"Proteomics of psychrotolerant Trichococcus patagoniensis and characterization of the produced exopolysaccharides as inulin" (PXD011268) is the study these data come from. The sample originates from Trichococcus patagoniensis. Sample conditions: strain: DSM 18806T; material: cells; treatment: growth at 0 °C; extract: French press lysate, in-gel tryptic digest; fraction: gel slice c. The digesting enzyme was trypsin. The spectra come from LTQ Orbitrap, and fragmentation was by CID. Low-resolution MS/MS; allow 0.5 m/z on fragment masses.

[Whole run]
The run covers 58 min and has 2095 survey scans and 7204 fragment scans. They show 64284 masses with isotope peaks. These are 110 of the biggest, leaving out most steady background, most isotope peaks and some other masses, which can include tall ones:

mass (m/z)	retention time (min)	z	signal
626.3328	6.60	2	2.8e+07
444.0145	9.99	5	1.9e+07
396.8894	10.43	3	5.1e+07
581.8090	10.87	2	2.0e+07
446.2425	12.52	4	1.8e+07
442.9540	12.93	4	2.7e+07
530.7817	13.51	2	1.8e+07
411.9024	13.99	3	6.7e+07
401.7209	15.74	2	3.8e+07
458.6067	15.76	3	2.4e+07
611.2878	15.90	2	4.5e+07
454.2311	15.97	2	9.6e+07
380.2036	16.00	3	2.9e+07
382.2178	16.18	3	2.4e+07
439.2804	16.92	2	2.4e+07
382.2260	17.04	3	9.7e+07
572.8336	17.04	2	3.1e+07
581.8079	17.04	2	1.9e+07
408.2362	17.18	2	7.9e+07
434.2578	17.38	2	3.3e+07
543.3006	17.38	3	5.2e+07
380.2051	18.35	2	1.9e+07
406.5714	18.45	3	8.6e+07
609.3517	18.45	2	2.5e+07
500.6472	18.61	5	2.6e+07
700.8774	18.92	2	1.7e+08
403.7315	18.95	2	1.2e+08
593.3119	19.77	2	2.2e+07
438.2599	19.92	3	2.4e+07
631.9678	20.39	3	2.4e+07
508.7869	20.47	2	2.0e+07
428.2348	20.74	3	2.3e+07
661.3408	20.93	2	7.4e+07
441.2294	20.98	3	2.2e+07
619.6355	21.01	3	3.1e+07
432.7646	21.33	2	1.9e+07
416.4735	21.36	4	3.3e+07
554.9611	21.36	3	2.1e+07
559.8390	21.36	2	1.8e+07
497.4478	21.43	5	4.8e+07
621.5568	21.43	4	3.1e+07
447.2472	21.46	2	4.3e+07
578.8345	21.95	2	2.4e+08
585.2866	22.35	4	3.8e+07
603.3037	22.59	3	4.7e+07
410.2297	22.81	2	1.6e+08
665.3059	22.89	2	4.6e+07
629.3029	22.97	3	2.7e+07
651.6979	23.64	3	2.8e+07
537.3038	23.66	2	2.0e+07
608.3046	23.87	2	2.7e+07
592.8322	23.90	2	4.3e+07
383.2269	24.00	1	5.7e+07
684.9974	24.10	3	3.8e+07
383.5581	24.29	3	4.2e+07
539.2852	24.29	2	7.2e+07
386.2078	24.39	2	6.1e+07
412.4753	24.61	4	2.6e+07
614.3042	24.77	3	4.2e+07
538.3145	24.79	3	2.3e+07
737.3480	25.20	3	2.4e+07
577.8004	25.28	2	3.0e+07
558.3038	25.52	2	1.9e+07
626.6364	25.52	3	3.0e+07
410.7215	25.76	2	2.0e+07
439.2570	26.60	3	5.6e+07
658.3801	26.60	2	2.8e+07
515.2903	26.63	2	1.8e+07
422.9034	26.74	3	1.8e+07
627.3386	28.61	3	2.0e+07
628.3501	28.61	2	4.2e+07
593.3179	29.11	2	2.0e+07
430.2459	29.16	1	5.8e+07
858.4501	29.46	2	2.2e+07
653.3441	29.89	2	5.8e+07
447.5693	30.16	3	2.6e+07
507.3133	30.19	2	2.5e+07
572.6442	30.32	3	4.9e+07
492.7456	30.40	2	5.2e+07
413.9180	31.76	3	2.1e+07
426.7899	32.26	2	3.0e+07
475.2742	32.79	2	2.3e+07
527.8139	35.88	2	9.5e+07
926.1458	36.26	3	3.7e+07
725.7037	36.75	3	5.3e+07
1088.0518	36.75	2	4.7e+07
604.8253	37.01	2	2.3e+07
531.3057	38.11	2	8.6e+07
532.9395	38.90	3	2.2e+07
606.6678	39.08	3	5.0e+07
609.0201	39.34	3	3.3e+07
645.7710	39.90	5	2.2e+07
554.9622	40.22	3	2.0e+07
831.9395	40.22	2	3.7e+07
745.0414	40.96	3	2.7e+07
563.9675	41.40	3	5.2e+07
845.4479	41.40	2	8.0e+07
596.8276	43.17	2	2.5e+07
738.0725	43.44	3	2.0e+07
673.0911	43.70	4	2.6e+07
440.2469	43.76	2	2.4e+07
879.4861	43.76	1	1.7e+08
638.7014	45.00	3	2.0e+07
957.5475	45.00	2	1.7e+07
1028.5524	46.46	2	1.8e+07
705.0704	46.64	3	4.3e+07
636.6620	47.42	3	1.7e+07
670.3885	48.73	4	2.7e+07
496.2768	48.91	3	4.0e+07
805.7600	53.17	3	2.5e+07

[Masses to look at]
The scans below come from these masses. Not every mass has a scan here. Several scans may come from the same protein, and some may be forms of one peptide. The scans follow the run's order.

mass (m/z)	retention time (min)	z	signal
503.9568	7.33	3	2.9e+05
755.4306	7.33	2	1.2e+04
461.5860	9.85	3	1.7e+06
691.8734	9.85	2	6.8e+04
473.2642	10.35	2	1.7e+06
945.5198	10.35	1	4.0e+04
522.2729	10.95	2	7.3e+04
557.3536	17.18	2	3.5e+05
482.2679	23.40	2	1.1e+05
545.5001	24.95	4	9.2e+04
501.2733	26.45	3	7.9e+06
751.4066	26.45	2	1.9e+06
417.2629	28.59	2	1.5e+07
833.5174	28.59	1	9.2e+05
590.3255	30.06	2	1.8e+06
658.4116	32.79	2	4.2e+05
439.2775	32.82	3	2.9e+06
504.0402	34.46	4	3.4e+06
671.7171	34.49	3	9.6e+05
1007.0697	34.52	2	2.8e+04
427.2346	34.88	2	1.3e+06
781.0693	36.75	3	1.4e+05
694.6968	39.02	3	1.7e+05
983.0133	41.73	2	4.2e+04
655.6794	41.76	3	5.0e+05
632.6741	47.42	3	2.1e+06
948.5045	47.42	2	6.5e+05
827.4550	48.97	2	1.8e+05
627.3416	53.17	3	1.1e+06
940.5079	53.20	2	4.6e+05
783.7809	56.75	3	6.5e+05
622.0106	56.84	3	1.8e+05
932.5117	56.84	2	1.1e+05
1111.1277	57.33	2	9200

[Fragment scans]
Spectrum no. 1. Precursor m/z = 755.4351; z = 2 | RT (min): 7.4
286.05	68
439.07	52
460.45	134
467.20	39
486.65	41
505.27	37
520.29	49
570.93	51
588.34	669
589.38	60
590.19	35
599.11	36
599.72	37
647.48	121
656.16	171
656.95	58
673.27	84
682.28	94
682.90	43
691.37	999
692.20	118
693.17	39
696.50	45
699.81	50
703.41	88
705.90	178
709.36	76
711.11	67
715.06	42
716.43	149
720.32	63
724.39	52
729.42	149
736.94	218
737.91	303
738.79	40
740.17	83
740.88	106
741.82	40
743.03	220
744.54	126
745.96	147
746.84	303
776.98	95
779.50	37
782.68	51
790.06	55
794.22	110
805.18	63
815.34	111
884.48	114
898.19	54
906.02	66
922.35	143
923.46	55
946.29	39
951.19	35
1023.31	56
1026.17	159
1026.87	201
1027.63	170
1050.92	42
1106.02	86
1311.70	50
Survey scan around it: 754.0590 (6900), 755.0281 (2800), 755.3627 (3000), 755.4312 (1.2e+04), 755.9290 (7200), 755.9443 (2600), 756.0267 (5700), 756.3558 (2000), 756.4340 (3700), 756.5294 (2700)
Fragment assignments: 286.05 is y2-NH3, 467.20 is b5-NH3, 588.34 is y5, 589.38 is y5 M+1, 656.16 is y12^2, 682.28 is b13^2, 705.90 is y13^2, 716.43 is y6, 794.22 is b8, 815.34 is y7, 922.35 is b9, 923.46 is b9 M+1, 1311.70 is y12
Putative peptide: VVNGNPNVKPSTRK
ID confidence: 99%

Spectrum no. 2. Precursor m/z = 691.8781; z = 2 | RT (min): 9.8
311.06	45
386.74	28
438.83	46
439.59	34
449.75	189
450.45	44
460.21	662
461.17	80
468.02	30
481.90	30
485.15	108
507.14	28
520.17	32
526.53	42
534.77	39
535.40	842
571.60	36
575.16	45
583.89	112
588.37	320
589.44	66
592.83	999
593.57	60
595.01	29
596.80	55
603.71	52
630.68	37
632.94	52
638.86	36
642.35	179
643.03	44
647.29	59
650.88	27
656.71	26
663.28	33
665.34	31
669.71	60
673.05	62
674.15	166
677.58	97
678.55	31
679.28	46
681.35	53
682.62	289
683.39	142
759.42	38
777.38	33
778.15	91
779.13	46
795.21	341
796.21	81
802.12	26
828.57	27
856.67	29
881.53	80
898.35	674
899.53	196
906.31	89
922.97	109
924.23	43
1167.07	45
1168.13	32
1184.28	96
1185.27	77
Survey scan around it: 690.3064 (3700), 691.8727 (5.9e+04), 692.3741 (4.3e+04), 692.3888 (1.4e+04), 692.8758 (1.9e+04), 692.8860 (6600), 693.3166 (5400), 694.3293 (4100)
Compared with scan 1, the neutral mass is about 127.11 Da lighter. Shifted by that mass, divided by the ion's charge: scan 1's b9 to 795.21 (b8 here), y12 to 1184.28 (y11 here), y12^2 to 592.83 (y11^2 here), y13^2 to 642.35 (y12^2 here).
Fragment assignments: 449.75 is y8^2, 460.21 is y4, 461.17 is y4 M+1, 468.02 is b5-NH3, 485.15 is b5, 535.40 is y10^2, 583.89 is y11-H2O^2, 588.37 is y5, 589.44 is y5 M+1, 592.83 is y11^2, 642.35 is y12^2, 679.28 is b7-NH3, 682.62 is precursor-H2O^2, 777.38 is b8-H2O, 778.15 is b8-NH3, 779.13 is b8-NH3 M+1, 795.21 is b8, 796.21 is b8 M+1, 881.53 is y8-NH3, 898.35 is y8, 899.53 is y8 M+1, 906.31 is b9-NH3, 1184.28 is y11, 1185.27 is y11 M+1
Putative peptide: VVN(deam)GNPNVKPSTR
ID confidence: 90%
Alternatives: VVNGN(deam)PNVKPSTR (prob. 10%)
The fragments leave the site open.

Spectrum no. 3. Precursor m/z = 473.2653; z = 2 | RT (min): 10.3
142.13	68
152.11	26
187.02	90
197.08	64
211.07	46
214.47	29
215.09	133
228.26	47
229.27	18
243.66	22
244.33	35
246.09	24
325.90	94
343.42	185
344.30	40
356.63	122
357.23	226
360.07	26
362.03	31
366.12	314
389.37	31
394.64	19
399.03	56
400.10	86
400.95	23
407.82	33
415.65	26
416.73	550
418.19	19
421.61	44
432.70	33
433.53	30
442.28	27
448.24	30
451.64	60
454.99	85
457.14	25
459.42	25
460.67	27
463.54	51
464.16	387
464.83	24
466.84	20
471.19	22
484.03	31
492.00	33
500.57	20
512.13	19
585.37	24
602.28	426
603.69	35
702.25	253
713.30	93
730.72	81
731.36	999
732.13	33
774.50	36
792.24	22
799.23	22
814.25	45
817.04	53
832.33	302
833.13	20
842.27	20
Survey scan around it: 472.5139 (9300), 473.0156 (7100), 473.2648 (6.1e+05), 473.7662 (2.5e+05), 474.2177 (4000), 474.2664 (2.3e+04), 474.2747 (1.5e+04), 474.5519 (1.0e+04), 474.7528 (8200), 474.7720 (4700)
Fragment assignments: 187.02 is a2, 197.08 is b2-H2O, 215.09 is b2, 357.23 is y6-H2O^2, 366.12 is y6^2, 400.10 is y3, 400.95 is y3 M+1, 416.73 is y7^2, 457.14 is b4-H2O, 464.16 is precursor-H2O^2, 471.19 is y4, 602.28 is y5, 702.25 is b6, 713.30 is y6-H2O, 731.36 is y6, 814.25 is y7-H2O, 832.33 is y7, 833.13 is y7 M+1
Putative peptide: ITEMARPK
ID confidence: 99%

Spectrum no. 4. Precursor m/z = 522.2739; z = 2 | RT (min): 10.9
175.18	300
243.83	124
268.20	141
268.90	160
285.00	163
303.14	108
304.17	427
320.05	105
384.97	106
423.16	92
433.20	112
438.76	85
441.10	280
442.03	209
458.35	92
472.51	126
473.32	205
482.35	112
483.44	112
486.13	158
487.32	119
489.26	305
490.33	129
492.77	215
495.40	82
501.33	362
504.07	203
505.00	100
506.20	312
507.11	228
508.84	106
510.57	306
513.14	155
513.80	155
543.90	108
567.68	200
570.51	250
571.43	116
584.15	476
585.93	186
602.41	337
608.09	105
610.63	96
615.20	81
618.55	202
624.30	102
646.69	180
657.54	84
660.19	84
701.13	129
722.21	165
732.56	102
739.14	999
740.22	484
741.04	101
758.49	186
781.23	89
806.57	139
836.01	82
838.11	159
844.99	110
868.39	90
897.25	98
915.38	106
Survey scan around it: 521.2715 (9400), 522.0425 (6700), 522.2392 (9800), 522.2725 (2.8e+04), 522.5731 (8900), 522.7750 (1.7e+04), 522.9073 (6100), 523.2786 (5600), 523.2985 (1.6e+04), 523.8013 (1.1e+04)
Fragment assignments: no ion series assigned
Putative peptide: none found

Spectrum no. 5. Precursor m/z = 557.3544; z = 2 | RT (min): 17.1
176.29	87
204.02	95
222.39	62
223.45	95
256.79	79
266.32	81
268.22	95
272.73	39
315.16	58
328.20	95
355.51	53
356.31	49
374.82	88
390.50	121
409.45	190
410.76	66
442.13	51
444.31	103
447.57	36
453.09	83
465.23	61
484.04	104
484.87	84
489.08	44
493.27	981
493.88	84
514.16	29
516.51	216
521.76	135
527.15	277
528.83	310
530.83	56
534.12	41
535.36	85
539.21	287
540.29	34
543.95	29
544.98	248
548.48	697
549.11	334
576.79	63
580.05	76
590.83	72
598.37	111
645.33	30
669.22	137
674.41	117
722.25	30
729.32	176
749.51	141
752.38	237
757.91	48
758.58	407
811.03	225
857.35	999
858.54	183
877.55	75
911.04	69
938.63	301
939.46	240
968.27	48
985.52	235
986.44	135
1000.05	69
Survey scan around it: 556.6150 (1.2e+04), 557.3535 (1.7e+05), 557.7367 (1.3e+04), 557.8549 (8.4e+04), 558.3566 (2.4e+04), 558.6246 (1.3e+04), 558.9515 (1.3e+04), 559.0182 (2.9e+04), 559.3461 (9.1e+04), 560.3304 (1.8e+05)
Fragment assignments: 328.20 is a3, 493.27 is y8^2, 516.51 is y4, 548.48 is precursor-H2O^2, 598.37 is b5, 645.33 is y5, 758.58 is y6, 857.35 is y7, 858.54 is y7 M+1, 985.52 is y8, 986.44 is y8 M+1
Putative peptide: KKVLEVIER
ID confidence: 99%

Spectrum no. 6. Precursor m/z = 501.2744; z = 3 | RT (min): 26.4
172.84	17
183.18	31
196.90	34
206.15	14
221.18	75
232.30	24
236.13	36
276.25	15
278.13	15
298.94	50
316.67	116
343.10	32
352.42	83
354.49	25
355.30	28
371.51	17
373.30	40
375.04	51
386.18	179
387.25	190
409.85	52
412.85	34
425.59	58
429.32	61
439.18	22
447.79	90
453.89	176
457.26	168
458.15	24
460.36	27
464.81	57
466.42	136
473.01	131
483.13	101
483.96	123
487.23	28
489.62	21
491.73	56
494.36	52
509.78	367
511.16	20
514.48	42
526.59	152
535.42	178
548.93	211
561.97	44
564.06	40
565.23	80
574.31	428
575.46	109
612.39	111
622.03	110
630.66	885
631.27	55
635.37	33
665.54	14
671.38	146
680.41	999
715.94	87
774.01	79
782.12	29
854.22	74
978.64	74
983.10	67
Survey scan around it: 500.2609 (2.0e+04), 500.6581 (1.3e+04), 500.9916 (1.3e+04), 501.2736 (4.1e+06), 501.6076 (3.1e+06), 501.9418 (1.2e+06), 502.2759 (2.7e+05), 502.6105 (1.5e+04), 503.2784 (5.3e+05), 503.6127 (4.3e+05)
Fragment assignments: 316.67 is y5^2, 355.30 is b4, 409.85 is y7^2, 457.26 is y8-H2O^2, 466.42 is y8^2, 509.78 is y9^2, 574.31 is y10^2, 622.03 is y11-H2O^2, 630.66 is y11^2, 671.38 is y12-H2O^2, 680.41 is y12^2, 715.94 is y13^2
Putative peptide: AAVLESIADRTAER
ID confidence: 99%

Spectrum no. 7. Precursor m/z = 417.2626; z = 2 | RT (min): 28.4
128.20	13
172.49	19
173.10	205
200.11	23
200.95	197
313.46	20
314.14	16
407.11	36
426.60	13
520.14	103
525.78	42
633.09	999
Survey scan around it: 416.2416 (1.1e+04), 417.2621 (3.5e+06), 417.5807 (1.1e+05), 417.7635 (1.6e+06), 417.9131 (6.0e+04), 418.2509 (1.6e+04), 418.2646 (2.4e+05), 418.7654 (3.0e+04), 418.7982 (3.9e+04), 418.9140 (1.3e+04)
Fragment assignments: 173.10 is a2, 200.95 is b2, 314.14 is b3, 407.11 is y3, 520.14 is y4, 633.09 is y5
Putative peptide: SIILPYK
ID confidence: 98%

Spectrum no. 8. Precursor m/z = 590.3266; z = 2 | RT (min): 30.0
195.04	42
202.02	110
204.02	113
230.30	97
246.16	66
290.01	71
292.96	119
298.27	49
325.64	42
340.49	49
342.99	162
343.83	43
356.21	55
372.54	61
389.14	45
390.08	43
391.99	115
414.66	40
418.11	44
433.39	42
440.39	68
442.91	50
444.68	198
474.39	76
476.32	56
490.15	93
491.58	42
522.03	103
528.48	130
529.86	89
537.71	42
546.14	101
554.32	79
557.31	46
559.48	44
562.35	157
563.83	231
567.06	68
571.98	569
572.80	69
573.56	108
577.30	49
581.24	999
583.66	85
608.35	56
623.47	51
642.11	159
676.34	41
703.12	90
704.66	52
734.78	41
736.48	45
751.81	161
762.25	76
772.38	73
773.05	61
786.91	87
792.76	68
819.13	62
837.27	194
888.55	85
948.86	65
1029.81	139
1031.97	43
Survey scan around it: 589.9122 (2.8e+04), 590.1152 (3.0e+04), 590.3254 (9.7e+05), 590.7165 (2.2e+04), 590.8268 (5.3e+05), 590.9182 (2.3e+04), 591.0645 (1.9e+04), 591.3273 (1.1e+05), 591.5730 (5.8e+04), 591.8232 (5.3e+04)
Fragment assignments: 202.02 is a2, 230.30 is b2, 246.16 is y2, 342.99 is b3, 557.31 is b5, 581.24 is precursor-H2O^2, 736.48 is y6, 837.27 is y7
Putative peptide: QTITIYDVAR
ID confidence: 90%

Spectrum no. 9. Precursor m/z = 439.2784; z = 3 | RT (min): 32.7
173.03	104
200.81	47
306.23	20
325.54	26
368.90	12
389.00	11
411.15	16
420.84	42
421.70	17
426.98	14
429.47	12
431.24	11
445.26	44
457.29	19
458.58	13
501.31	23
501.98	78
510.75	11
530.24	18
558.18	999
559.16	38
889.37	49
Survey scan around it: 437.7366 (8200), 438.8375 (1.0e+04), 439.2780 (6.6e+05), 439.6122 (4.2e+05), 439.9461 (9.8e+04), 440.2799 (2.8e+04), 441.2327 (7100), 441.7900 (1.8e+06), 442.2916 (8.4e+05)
Fragment assignments: 173.03 is a2, 200.81 is b2, 445.26 is y7^2, 501.31 is y4, 501.98 is y8^2, 558.18 is y9^2, 889.37 is y7
Putative peptide: SIILPYKIVNR
ID confidence: 90%

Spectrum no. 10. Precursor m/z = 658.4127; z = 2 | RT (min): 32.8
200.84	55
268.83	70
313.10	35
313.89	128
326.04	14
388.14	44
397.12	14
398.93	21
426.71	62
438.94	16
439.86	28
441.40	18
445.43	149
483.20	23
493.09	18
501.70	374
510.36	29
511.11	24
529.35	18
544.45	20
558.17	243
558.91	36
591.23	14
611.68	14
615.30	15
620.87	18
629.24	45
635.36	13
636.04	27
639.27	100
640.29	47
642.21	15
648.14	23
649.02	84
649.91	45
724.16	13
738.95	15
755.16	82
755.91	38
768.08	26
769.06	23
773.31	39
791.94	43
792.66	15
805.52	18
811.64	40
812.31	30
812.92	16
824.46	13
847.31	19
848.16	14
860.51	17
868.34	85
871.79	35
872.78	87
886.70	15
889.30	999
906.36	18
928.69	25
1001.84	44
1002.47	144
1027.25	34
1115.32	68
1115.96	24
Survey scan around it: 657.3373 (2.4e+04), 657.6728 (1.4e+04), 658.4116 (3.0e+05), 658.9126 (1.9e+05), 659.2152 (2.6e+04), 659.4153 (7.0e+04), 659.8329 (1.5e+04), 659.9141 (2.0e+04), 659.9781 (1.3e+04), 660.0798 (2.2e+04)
The same neutral mass as scan 9, in a different charge state and at about the same time. Recurring here: scan 9's b2, y7, y7^2, y8^2 and y9^2.
Fragment assignments: 200.84 is b2, 313.89 is b3, 388.14 is y3, 445.43 is y7^2, 483.20 is y4-H2O, 501.70 is y8^2, 558.17 is y9^2, 629.24 is y5, 649.02 is precursor-H2O^2, 889.30 is y7, 1002.47 is y8
Putative peptide: SIILPYKIVNR
ID confidence: 99%

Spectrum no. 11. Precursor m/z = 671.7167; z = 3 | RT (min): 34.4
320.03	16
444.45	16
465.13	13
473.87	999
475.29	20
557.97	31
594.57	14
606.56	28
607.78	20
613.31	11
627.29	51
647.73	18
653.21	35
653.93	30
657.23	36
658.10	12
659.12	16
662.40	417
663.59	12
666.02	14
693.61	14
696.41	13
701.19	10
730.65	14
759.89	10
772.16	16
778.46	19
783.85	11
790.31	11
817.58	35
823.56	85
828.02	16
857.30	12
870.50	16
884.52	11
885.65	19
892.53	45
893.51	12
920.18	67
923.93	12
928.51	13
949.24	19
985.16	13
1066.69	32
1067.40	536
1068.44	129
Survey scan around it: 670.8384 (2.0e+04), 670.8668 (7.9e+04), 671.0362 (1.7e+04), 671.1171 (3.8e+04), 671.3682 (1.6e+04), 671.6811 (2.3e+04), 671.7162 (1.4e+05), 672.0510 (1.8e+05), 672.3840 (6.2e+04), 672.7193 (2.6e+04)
Fragment assignments: 473.87 is y8^2, 627.29 is y6, 920.18 is b16^2, 1067.40 is b9, 1068.44 is b9 M+1
Putative peptide: VLEVIERLDYRPNAVAR
ID confidence: 90%

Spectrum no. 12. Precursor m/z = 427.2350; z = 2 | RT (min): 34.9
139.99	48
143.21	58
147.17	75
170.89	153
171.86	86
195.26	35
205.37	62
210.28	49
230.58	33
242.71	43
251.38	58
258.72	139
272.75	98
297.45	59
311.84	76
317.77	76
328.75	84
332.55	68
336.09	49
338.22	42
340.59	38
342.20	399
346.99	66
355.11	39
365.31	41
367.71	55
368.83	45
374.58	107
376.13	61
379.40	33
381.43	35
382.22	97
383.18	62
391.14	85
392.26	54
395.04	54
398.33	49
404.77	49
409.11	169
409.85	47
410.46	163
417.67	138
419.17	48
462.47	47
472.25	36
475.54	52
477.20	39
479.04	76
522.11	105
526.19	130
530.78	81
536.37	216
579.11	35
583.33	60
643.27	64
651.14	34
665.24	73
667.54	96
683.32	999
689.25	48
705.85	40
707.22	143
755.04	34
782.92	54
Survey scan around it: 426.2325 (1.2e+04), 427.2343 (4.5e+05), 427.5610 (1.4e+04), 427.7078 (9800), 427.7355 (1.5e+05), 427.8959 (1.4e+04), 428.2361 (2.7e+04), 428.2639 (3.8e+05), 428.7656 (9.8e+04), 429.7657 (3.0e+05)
Fragment assignments: 147.17 is y1, 170.89 is b2, 342.20 is y6^2, 522.11 is b5, 536.37 is y5, 579.11 is b6, 683.32 is y6, 689.25 is b7-H2O, 707.22 is b7
Putative peptide: GIFGFGQK
ID confidence: 99%

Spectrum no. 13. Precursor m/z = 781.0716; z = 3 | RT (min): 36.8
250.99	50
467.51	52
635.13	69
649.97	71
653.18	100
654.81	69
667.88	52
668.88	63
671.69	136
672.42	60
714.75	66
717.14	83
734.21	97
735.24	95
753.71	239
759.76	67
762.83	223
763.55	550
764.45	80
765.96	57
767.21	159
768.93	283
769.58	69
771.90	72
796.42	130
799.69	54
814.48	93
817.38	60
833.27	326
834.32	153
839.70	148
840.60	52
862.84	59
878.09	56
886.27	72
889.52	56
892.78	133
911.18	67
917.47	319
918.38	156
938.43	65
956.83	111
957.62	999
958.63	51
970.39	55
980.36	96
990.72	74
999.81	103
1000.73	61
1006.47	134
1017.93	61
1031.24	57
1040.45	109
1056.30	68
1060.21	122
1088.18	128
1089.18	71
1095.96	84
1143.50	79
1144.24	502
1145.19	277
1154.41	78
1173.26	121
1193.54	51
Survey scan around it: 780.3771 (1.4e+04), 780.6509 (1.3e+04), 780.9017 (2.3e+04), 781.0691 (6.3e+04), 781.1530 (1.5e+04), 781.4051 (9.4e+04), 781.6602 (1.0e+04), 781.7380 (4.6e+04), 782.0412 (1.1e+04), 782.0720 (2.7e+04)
Fragment assignments: 668.88 is y12^2, 753.71 is y14^2, 767.21 is y7, 817.38 is b7-H2O, 892.78 is y16^2, 917.47 is b8-NH3, 918.38 is b8-NH3 M+1, 980.36 is y9, 999.81 is y18^2, 1040.45 is b19^2
Putative peptide: QTITIYDVAREANVSM(ox)ATVSR
ID confidence: 90%

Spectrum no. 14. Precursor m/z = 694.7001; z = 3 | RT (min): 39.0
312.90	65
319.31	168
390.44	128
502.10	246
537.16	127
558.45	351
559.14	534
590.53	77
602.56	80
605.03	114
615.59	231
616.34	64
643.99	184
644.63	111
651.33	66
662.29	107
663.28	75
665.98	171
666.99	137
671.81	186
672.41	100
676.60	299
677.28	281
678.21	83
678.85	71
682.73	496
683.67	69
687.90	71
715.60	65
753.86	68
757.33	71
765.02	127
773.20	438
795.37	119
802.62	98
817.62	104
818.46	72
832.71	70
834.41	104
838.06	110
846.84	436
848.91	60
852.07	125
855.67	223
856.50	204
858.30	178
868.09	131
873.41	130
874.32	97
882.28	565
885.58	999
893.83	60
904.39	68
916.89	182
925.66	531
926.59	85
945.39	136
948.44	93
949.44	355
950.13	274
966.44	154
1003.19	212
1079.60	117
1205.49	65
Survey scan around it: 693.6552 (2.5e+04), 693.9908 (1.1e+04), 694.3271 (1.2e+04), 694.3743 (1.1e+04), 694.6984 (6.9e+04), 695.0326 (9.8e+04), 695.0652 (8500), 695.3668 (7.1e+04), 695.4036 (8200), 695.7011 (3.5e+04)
Fragment assignments: 319.31 is y3, 502.10 is b9^2, 537.16 is y5, 558.45 is b10^2, 644.63 is b12^2, 757.33 is b7, 773.20 is b14^2, 795.37 is y7, 846.84 is b15^2, 852.07 is y8, 873.41 is b16-H2O^2, 882.28 is b16^2, 916.89 is b17-H2O^2, 925.66 is b17^2, 945.39 is b18-H2O^2, 966.44 is y9, 1079.60 is y10
Putative peptide: KIM(ox)AVPTVFLNGEEFASGR
ID confidence: 99%

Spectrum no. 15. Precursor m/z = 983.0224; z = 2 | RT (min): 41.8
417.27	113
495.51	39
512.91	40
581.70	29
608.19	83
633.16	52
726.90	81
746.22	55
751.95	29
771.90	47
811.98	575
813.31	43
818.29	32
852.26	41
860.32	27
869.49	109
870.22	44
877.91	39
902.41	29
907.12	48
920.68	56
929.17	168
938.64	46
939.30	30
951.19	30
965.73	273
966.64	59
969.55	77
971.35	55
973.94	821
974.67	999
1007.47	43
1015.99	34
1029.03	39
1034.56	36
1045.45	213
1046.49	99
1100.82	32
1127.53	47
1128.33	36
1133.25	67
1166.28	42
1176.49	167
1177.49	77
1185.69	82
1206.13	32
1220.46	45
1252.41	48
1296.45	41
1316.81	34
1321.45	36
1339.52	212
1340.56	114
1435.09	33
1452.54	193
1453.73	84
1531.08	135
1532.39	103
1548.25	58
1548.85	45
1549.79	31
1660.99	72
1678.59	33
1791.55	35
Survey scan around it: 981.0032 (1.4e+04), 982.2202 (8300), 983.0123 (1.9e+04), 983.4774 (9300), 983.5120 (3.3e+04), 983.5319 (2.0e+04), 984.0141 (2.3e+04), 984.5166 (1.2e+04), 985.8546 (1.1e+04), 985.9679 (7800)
Fragment assignments: 417.27 is y3, 608.19 is b6-H2O, 633.16 is y5, 726.90 is y12^2, 746.22 is y6, 811.98 is y14^2, 869.49 is y15^2, 902.41 is b8-H2O, 971.35 is y8-NH3, 973.94 is precursor-H2O^2, 1045.45 is y9, 1046.49 is y9 M+1, 1176.49 is y10, 1177.49 is y10 M+1, 1321.45 is y11-H2O, 1339.52 is y11, 1340.56 is y11 M+1, 1452.54 is y12, 1453.73 is y12 M+1
Putative peptide: QVDGIIYMGNKITDELR
ID confidence: 99%

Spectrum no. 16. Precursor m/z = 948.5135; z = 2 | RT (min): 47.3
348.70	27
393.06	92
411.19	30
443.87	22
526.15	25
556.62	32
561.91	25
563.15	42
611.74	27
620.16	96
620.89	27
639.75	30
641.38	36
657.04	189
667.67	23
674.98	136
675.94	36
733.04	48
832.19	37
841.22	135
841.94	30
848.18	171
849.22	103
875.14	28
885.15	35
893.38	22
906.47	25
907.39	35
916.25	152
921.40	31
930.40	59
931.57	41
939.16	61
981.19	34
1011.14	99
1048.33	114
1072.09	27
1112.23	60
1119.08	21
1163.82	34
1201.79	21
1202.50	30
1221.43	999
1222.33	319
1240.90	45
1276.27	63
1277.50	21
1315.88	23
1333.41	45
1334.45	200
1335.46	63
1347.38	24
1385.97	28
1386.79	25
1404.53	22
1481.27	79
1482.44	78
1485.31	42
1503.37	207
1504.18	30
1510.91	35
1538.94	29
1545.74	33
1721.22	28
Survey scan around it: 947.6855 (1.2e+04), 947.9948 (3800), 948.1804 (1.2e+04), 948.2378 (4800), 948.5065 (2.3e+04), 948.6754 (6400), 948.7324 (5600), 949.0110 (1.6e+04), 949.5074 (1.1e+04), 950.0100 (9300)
Fragment assignments: 393.06 is y3, 561.91 is b5, 563.15 is y5, 620.16 is y6, 657.04 is b6-H2O, 667.67 is y12^2, 674.98 is b6, 675.94 is b6 M+1, 733.04 is y7, 841.22 is y15^2, 848.18 is y8, 849.22 is y8 M+1, 885.15 is b8, 1011.14 is y9, 1048.33 is b9, 1221.43 is y11, 1222.33 is y11 M+1, 1276.27 is b11, 1333.41 is b12, 1334.45 is y12, 1335.46 is y12 M+1, 1404.53 is b13, 1503.37 is b14, 1504.18 is b14 M+1
Putative peptide: LTSIM(ox)LPLYDIGAVAM(ox)R
ID confidence: 99%

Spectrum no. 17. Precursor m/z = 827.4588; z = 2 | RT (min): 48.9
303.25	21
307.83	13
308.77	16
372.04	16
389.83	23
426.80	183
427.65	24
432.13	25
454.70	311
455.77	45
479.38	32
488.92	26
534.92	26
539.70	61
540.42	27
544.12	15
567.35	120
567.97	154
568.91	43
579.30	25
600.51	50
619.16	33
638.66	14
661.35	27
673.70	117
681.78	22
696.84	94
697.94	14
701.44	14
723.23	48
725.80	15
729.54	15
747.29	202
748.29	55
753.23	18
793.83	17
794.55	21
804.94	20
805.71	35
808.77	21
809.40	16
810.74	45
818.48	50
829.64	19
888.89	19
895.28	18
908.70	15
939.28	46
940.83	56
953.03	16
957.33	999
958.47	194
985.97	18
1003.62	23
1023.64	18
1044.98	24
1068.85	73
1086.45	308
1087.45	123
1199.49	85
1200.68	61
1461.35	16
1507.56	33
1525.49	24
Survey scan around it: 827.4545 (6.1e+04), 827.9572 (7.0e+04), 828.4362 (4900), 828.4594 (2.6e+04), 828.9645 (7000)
Fragment assignments: 303.25 is y2, 432.13 is y3, 567.97 is b5, 568.91 is b5 M+1, 579.30 is y4, 673.70 is y11^2, 723.23 is y12^2, 747.29 is y6, 748.29 is y6 M+1, 818.48 is precursor-H2O^2, 957.33 is y8, 958.47 is y8 M+1, 1086.45 is y9, 1087.45 is y9 M+1, 1199.49 is y10, 1200.68 is y10 M+1, 1507.56 is b13
Putative peptide: (pyro)-QPVFLEPLPAFERK
ID confidence: 99%

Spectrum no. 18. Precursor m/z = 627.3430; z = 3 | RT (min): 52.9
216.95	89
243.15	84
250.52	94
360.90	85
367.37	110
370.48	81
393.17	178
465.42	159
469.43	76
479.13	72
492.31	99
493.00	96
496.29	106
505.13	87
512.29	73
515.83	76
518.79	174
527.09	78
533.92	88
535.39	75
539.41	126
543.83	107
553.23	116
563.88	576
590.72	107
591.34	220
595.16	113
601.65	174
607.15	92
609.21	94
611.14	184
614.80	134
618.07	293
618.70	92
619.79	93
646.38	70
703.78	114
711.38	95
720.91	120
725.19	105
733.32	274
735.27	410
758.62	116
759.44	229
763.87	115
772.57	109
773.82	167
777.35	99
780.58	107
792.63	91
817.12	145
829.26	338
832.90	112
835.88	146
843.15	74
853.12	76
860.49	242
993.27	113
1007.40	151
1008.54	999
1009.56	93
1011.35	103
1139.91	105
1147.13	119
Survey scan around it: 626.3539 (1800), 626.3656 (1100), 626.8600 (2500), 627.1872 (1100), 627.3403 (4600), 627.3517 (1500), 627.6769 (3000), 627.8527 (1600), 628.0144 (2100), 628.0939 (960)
Fragment assignments: 367.37 is y7^2, 393.17 is y3, 492.31 is y4, 611.14 is y11^2, 733.32 is y7 or y13^2, 735.27 is b14-H2O^2, 1011.35 is y9
Putative peptide: LTSIMLPLYDIGAVAM(ox)R
ID confidence: 90%

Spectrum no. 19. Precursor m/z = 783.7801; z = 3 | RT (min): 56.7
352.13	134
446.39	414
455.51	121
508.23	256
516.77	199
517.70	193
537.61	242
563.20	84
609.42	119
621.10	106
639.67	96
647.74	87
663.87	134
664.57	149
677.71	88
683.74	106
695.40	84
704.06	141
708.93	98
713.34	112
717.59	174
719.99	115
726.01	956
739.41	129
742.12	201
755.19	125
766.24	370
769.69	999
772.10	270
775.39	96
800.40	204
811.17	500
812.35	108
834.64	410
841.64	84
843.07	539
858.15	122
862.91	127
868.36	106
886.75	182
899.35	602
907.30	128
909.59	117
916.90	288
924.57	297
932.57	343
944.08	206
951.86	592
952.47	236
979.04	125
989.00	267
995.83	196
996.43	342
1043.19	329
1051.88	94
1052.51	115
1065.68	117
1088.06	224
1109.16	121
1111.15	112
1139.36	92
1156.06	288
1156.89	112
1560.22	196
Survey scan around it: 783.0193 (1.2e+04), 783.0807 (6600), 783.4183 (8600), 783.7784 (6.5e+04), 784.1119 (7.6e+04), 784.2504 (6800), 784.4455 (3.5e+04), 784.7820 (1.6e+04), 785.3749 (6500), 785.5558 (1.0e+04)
Fragment assignments: 446.39 is y4, 677.71 is y12^2, 713.34 is b14^2, 726.01 is y13^2, 769.69 is b15^2, 775.39 is y14^2, 800.40 is b8, 811.17 is y7, 812.35 is y7 M+1, 834.64 is b16-H2O^2, 843.07 is b16^2, 899.35 is b9, 907.30 is y8-NH3, 916.90 is b17^2, 924.57 is y8, 952.47 is b18^2, 995.83 is b19^2, 1052.51 is b20^2, 1088.06 is b21^2, 1111.15 is y21^2, 1139.36 is y10
Putative peptide: KTTTVGVIVPDVTNLFFASLAR
ID confidence: 99%

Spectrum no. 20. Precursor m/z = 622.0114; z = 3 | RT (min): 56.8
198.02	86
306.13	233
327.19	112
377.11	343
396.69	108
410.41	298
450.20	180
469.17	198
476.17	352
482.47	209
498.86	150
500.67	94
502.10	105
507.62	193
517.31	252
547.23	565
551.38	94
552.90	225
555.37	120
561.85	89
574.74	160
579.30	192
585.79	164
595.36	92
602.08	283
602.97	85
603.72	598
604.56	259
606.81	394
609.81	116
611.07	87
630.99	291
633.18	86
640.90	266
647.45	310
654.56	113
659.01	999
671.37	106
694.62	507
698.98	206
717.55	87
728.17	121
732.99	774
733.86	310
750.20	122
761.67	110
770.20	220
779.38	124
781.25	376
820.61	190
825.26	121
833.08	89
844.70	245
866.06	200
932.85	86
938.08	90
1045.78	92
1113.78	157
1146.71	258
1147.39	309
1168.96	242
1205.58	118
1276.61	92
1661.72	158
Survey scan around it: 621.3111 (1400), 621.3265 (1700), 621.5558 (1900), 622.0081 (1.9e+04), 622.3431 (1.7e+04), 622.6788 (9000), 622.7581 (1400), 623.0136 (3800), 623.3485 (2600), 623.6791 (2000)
Fragment assignments: 306.13 is y2, 377.11 is y3, 476.17 is y4, 547.23 is y5, 574.74 is b10^2, 603.72 is y11^2, 630.99 is b11^2, 694.62 is b13^2, 825.26 is y15^2, 1147.39 is b10, 1205.58 is y11
Putative peptide: LTSIMLPLYDIGAVAMR
ID confidence: 99%

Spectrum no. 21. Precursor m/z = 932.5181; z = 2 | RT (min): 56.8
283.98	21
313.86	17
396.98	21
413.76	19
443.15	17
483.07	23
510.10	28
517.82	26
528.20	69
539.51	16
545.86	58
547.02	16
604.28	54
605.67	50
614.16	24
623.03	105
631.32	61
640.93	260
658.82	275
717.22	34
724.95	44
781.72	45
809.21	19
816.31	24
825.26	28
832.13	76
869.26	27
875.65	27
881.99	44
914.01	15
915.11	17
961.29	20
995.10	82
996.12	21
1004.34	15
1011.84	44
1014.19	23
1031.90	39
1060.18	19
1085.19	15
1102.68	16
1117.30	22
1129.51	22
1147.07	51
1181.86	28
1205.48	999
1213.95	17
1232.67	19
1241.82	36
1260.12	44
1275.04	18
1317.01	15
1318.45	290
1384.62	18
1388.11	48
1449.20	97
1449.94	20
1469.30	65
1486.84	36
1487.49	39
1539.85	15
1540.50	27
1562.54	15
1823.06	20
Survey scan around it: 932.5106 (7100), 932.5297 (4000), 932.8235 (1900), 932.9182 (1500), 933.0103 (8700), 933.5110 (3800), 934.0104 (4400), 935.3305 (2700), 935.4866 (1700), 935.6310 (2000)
Fragment assignments: 283.98 is b3-H2O, 396.98 is b4-H2O, 528.20 is b5-H2O, 604.28 is y6, 640.93 is b6-H2O, 717.22 is y7, 781.72 is y14^2, 816.31 is y15-H2O^2, 825.26 is y15^2, 832.13 is y8, 869.26 is b8, 875.65 is y16^2, 995.10 is y9, 996.12 is y9 M+1, 1014.19 is b9-H2O, 1129.51 is b10-H2O, 1205.48 is y11, 1318.45 is y12, 1487.49 is b14, 1540.50 is b15-H2O
Putative peptide: LTSIMLPLYDIGAVAMR
ID confidence: 99%

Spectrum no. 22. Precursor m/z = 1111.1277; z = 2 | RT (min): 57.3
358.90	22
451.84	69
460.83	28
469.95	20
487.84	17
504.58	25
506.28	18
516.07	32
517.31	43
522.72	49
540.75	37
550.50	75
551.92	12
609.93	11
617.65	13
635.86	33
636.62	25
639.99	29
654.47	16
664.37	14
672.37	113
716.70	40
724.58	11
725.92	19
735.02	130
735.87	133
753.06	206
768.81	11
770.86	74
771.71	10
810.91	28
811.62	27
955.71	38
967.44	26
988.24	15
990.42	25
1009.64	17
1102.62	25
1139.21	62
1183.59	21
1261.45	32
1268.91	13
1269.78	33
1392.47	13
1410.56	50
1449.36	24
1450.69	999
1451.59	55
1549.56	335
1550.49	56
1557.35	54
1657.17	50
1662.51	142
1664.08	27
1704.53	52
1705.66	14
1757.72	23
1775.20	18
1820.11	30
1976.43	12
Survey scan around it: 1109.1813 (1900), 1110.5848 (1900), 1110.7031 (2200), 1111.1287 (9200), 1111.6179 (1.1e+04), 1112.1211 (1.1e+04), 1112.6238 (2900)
Fragment assignments: 358.90 is y3, 517.31 is y5, 672.37 is b7, 716.70 is y13-H2O^2, 753.06 is b8-H2O, 1139.21 is y10, 1183.59 is b12, 1410.56 is b14, 1450.69 is y13, 1451.59 is y13 M+1, 1549.56 is y14, 1550.49 is y14 M+1, 1662.51 is y15, 1704.53 is b16, 1705.66 is b16 M+1, 1757.72 is b17-H2O
Putative peptide: TTTVGVIVPDVTNLFFASLAR
ID confidence: 99%

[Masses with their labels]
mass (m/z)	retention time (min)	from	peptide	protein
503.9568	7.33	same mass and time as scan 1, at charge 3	VVNGNPNVKPSTRK	Catabolite control protein A (A0A2T5IKK2)
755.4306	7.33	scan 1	VVNGNPNVKPSTRK	Catabolite control protein A (A0A2T5IKK2)
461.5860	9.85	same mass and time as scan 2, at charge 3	VVN(deam)GNPNVKPSTR (site uncertain)	Catabolite control protein A (A0A2T5IKK2)
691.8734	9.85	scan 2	VVN(deam)GNPNVKPSTR (site uncertain)	Catabolite control protein A (A0A2T5IKK2)
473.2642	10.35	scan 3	ITEMARPK	Catabolite control protein A (A0A2T5IKK2)
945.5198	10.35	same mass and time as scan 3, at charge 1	ITEMARPK	Catabolite control protein A (A0A2T5IKK2)
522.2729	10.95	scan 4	not assigned	-
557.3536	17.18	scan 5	KKVLEVIER	Catabolite control protein A (A0A2T5IKK2)
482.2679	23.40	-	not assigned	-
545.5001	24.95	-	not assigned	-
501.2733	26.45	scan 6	AAVLESIADRTAER	khpB
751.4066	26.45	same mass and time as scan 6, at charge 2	AAVLESIADRTAER	khpB
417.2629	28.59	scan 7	SIILPYK	Catabolite control protein A (A0A2T5IKK2)
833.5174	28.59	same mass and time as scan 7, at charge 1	SIILPYK	Catabolite control protein A (A0A2T5IKK2)
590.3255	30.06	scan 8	QTITIYDVAR	Catabolite control protein A (A0A2T5IKK2)
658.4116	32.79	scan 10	SIILPYKIVNR	Catabolite control protein A (A0A2T5IKK2)
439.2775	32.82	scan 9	SIILPYKIVNR	Catabolite control protein A (A0A2T5IKK2)
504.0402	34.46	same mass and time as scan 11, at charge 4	VLEVIERLDYRPNAVAR	Catabolite control protein A (A0A2T5IKK2)
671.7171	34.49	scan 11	VLEVIERLDYRPNAVAR	Catabolite control protein A (A0A2T5IKK2)
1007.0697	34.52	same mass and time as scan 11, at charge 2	VLEVIERLDYRPNAVAR	Catabolite control protein A (A0A2T5IKK2)
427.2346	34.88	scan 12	GIFGFGQK	khpB
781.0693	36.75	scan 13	QTITIYDVAREANVSM(ox)ATVSR	Catabolite control protein A (A0A2T5IKK2)
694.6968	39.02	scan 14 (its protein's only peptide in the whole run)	KIM(ox)AVPTVFLNGEEFASGR	Alkyl hydroperoxide reductase subunit F (A0A2T5IKS9) (rests on one peptide)
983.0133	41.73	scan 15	QVDGIIYMGNKITDELR	Catabolite control protein A (A0A2T5IKK2)
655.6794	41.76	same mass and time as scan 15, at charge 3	QVDGIIYMGNKITDELR	Catabolite control protein A (A0A2T5IKK2)
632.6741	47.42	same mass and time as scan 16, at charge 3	LTSIM(ox)LPLYDIGAVAM(ox)R	Catabolite control protein A (A0A2T5IKK2)
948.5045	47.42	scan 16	LTSIM(ox)LPLYDIGAVAM(ox)R	Catabolite control protein A (A0A2T5IKK2)
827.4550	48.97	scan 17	(pyro)-QPVFLEPLPAFERK	khpB
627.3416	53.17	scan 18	LTSIMLPLYDIGAVAM(ox)R	Catabolite control protein A (A0A2T5IKK2)
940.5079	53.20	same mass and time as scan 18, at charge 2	LTSIMLPLYDIGAVAM(ox)R	Catabolite control protein A (A0A2T5IKK2)
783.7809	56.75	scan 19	KTTTVGVIVPDVTNLFFASLAR	Catabolite control protein A (A0A2T5IKK2)
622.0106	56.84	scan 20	LTSIMLPLYDIGAVAMR	Catabolite control protein A (A0A2T5IKK2)
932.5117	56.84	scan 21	LTSIMLPLYDIGAVAMR	Catabolite control protein A (A0A2T5IKK2)
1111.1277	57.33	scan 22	TTTVGVIVPDVTNLFFASLAR	Catabolite control protein A (A0A2T5IKK2)

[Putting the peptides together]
- Scans 1, 2, 3, 5, 7, 8, 9, 10, 11, 13, 15, 16, 18, 19, 20, 21 and 22: 13 peptides of Catabolite control protein A (C8U37_109115, A0A2T5IKK2). These scans cover residues 4-56, 62-83, 119-135, 280-304 and 319-329 of its 336 residues.
- Scans 6, 12 and 17: 3 peptides of RNA-binding protein KhpB (khpB, A0A2T5IIM1). These scans cover residues 40-47, 208-221 and 227-240 of its 271 residues.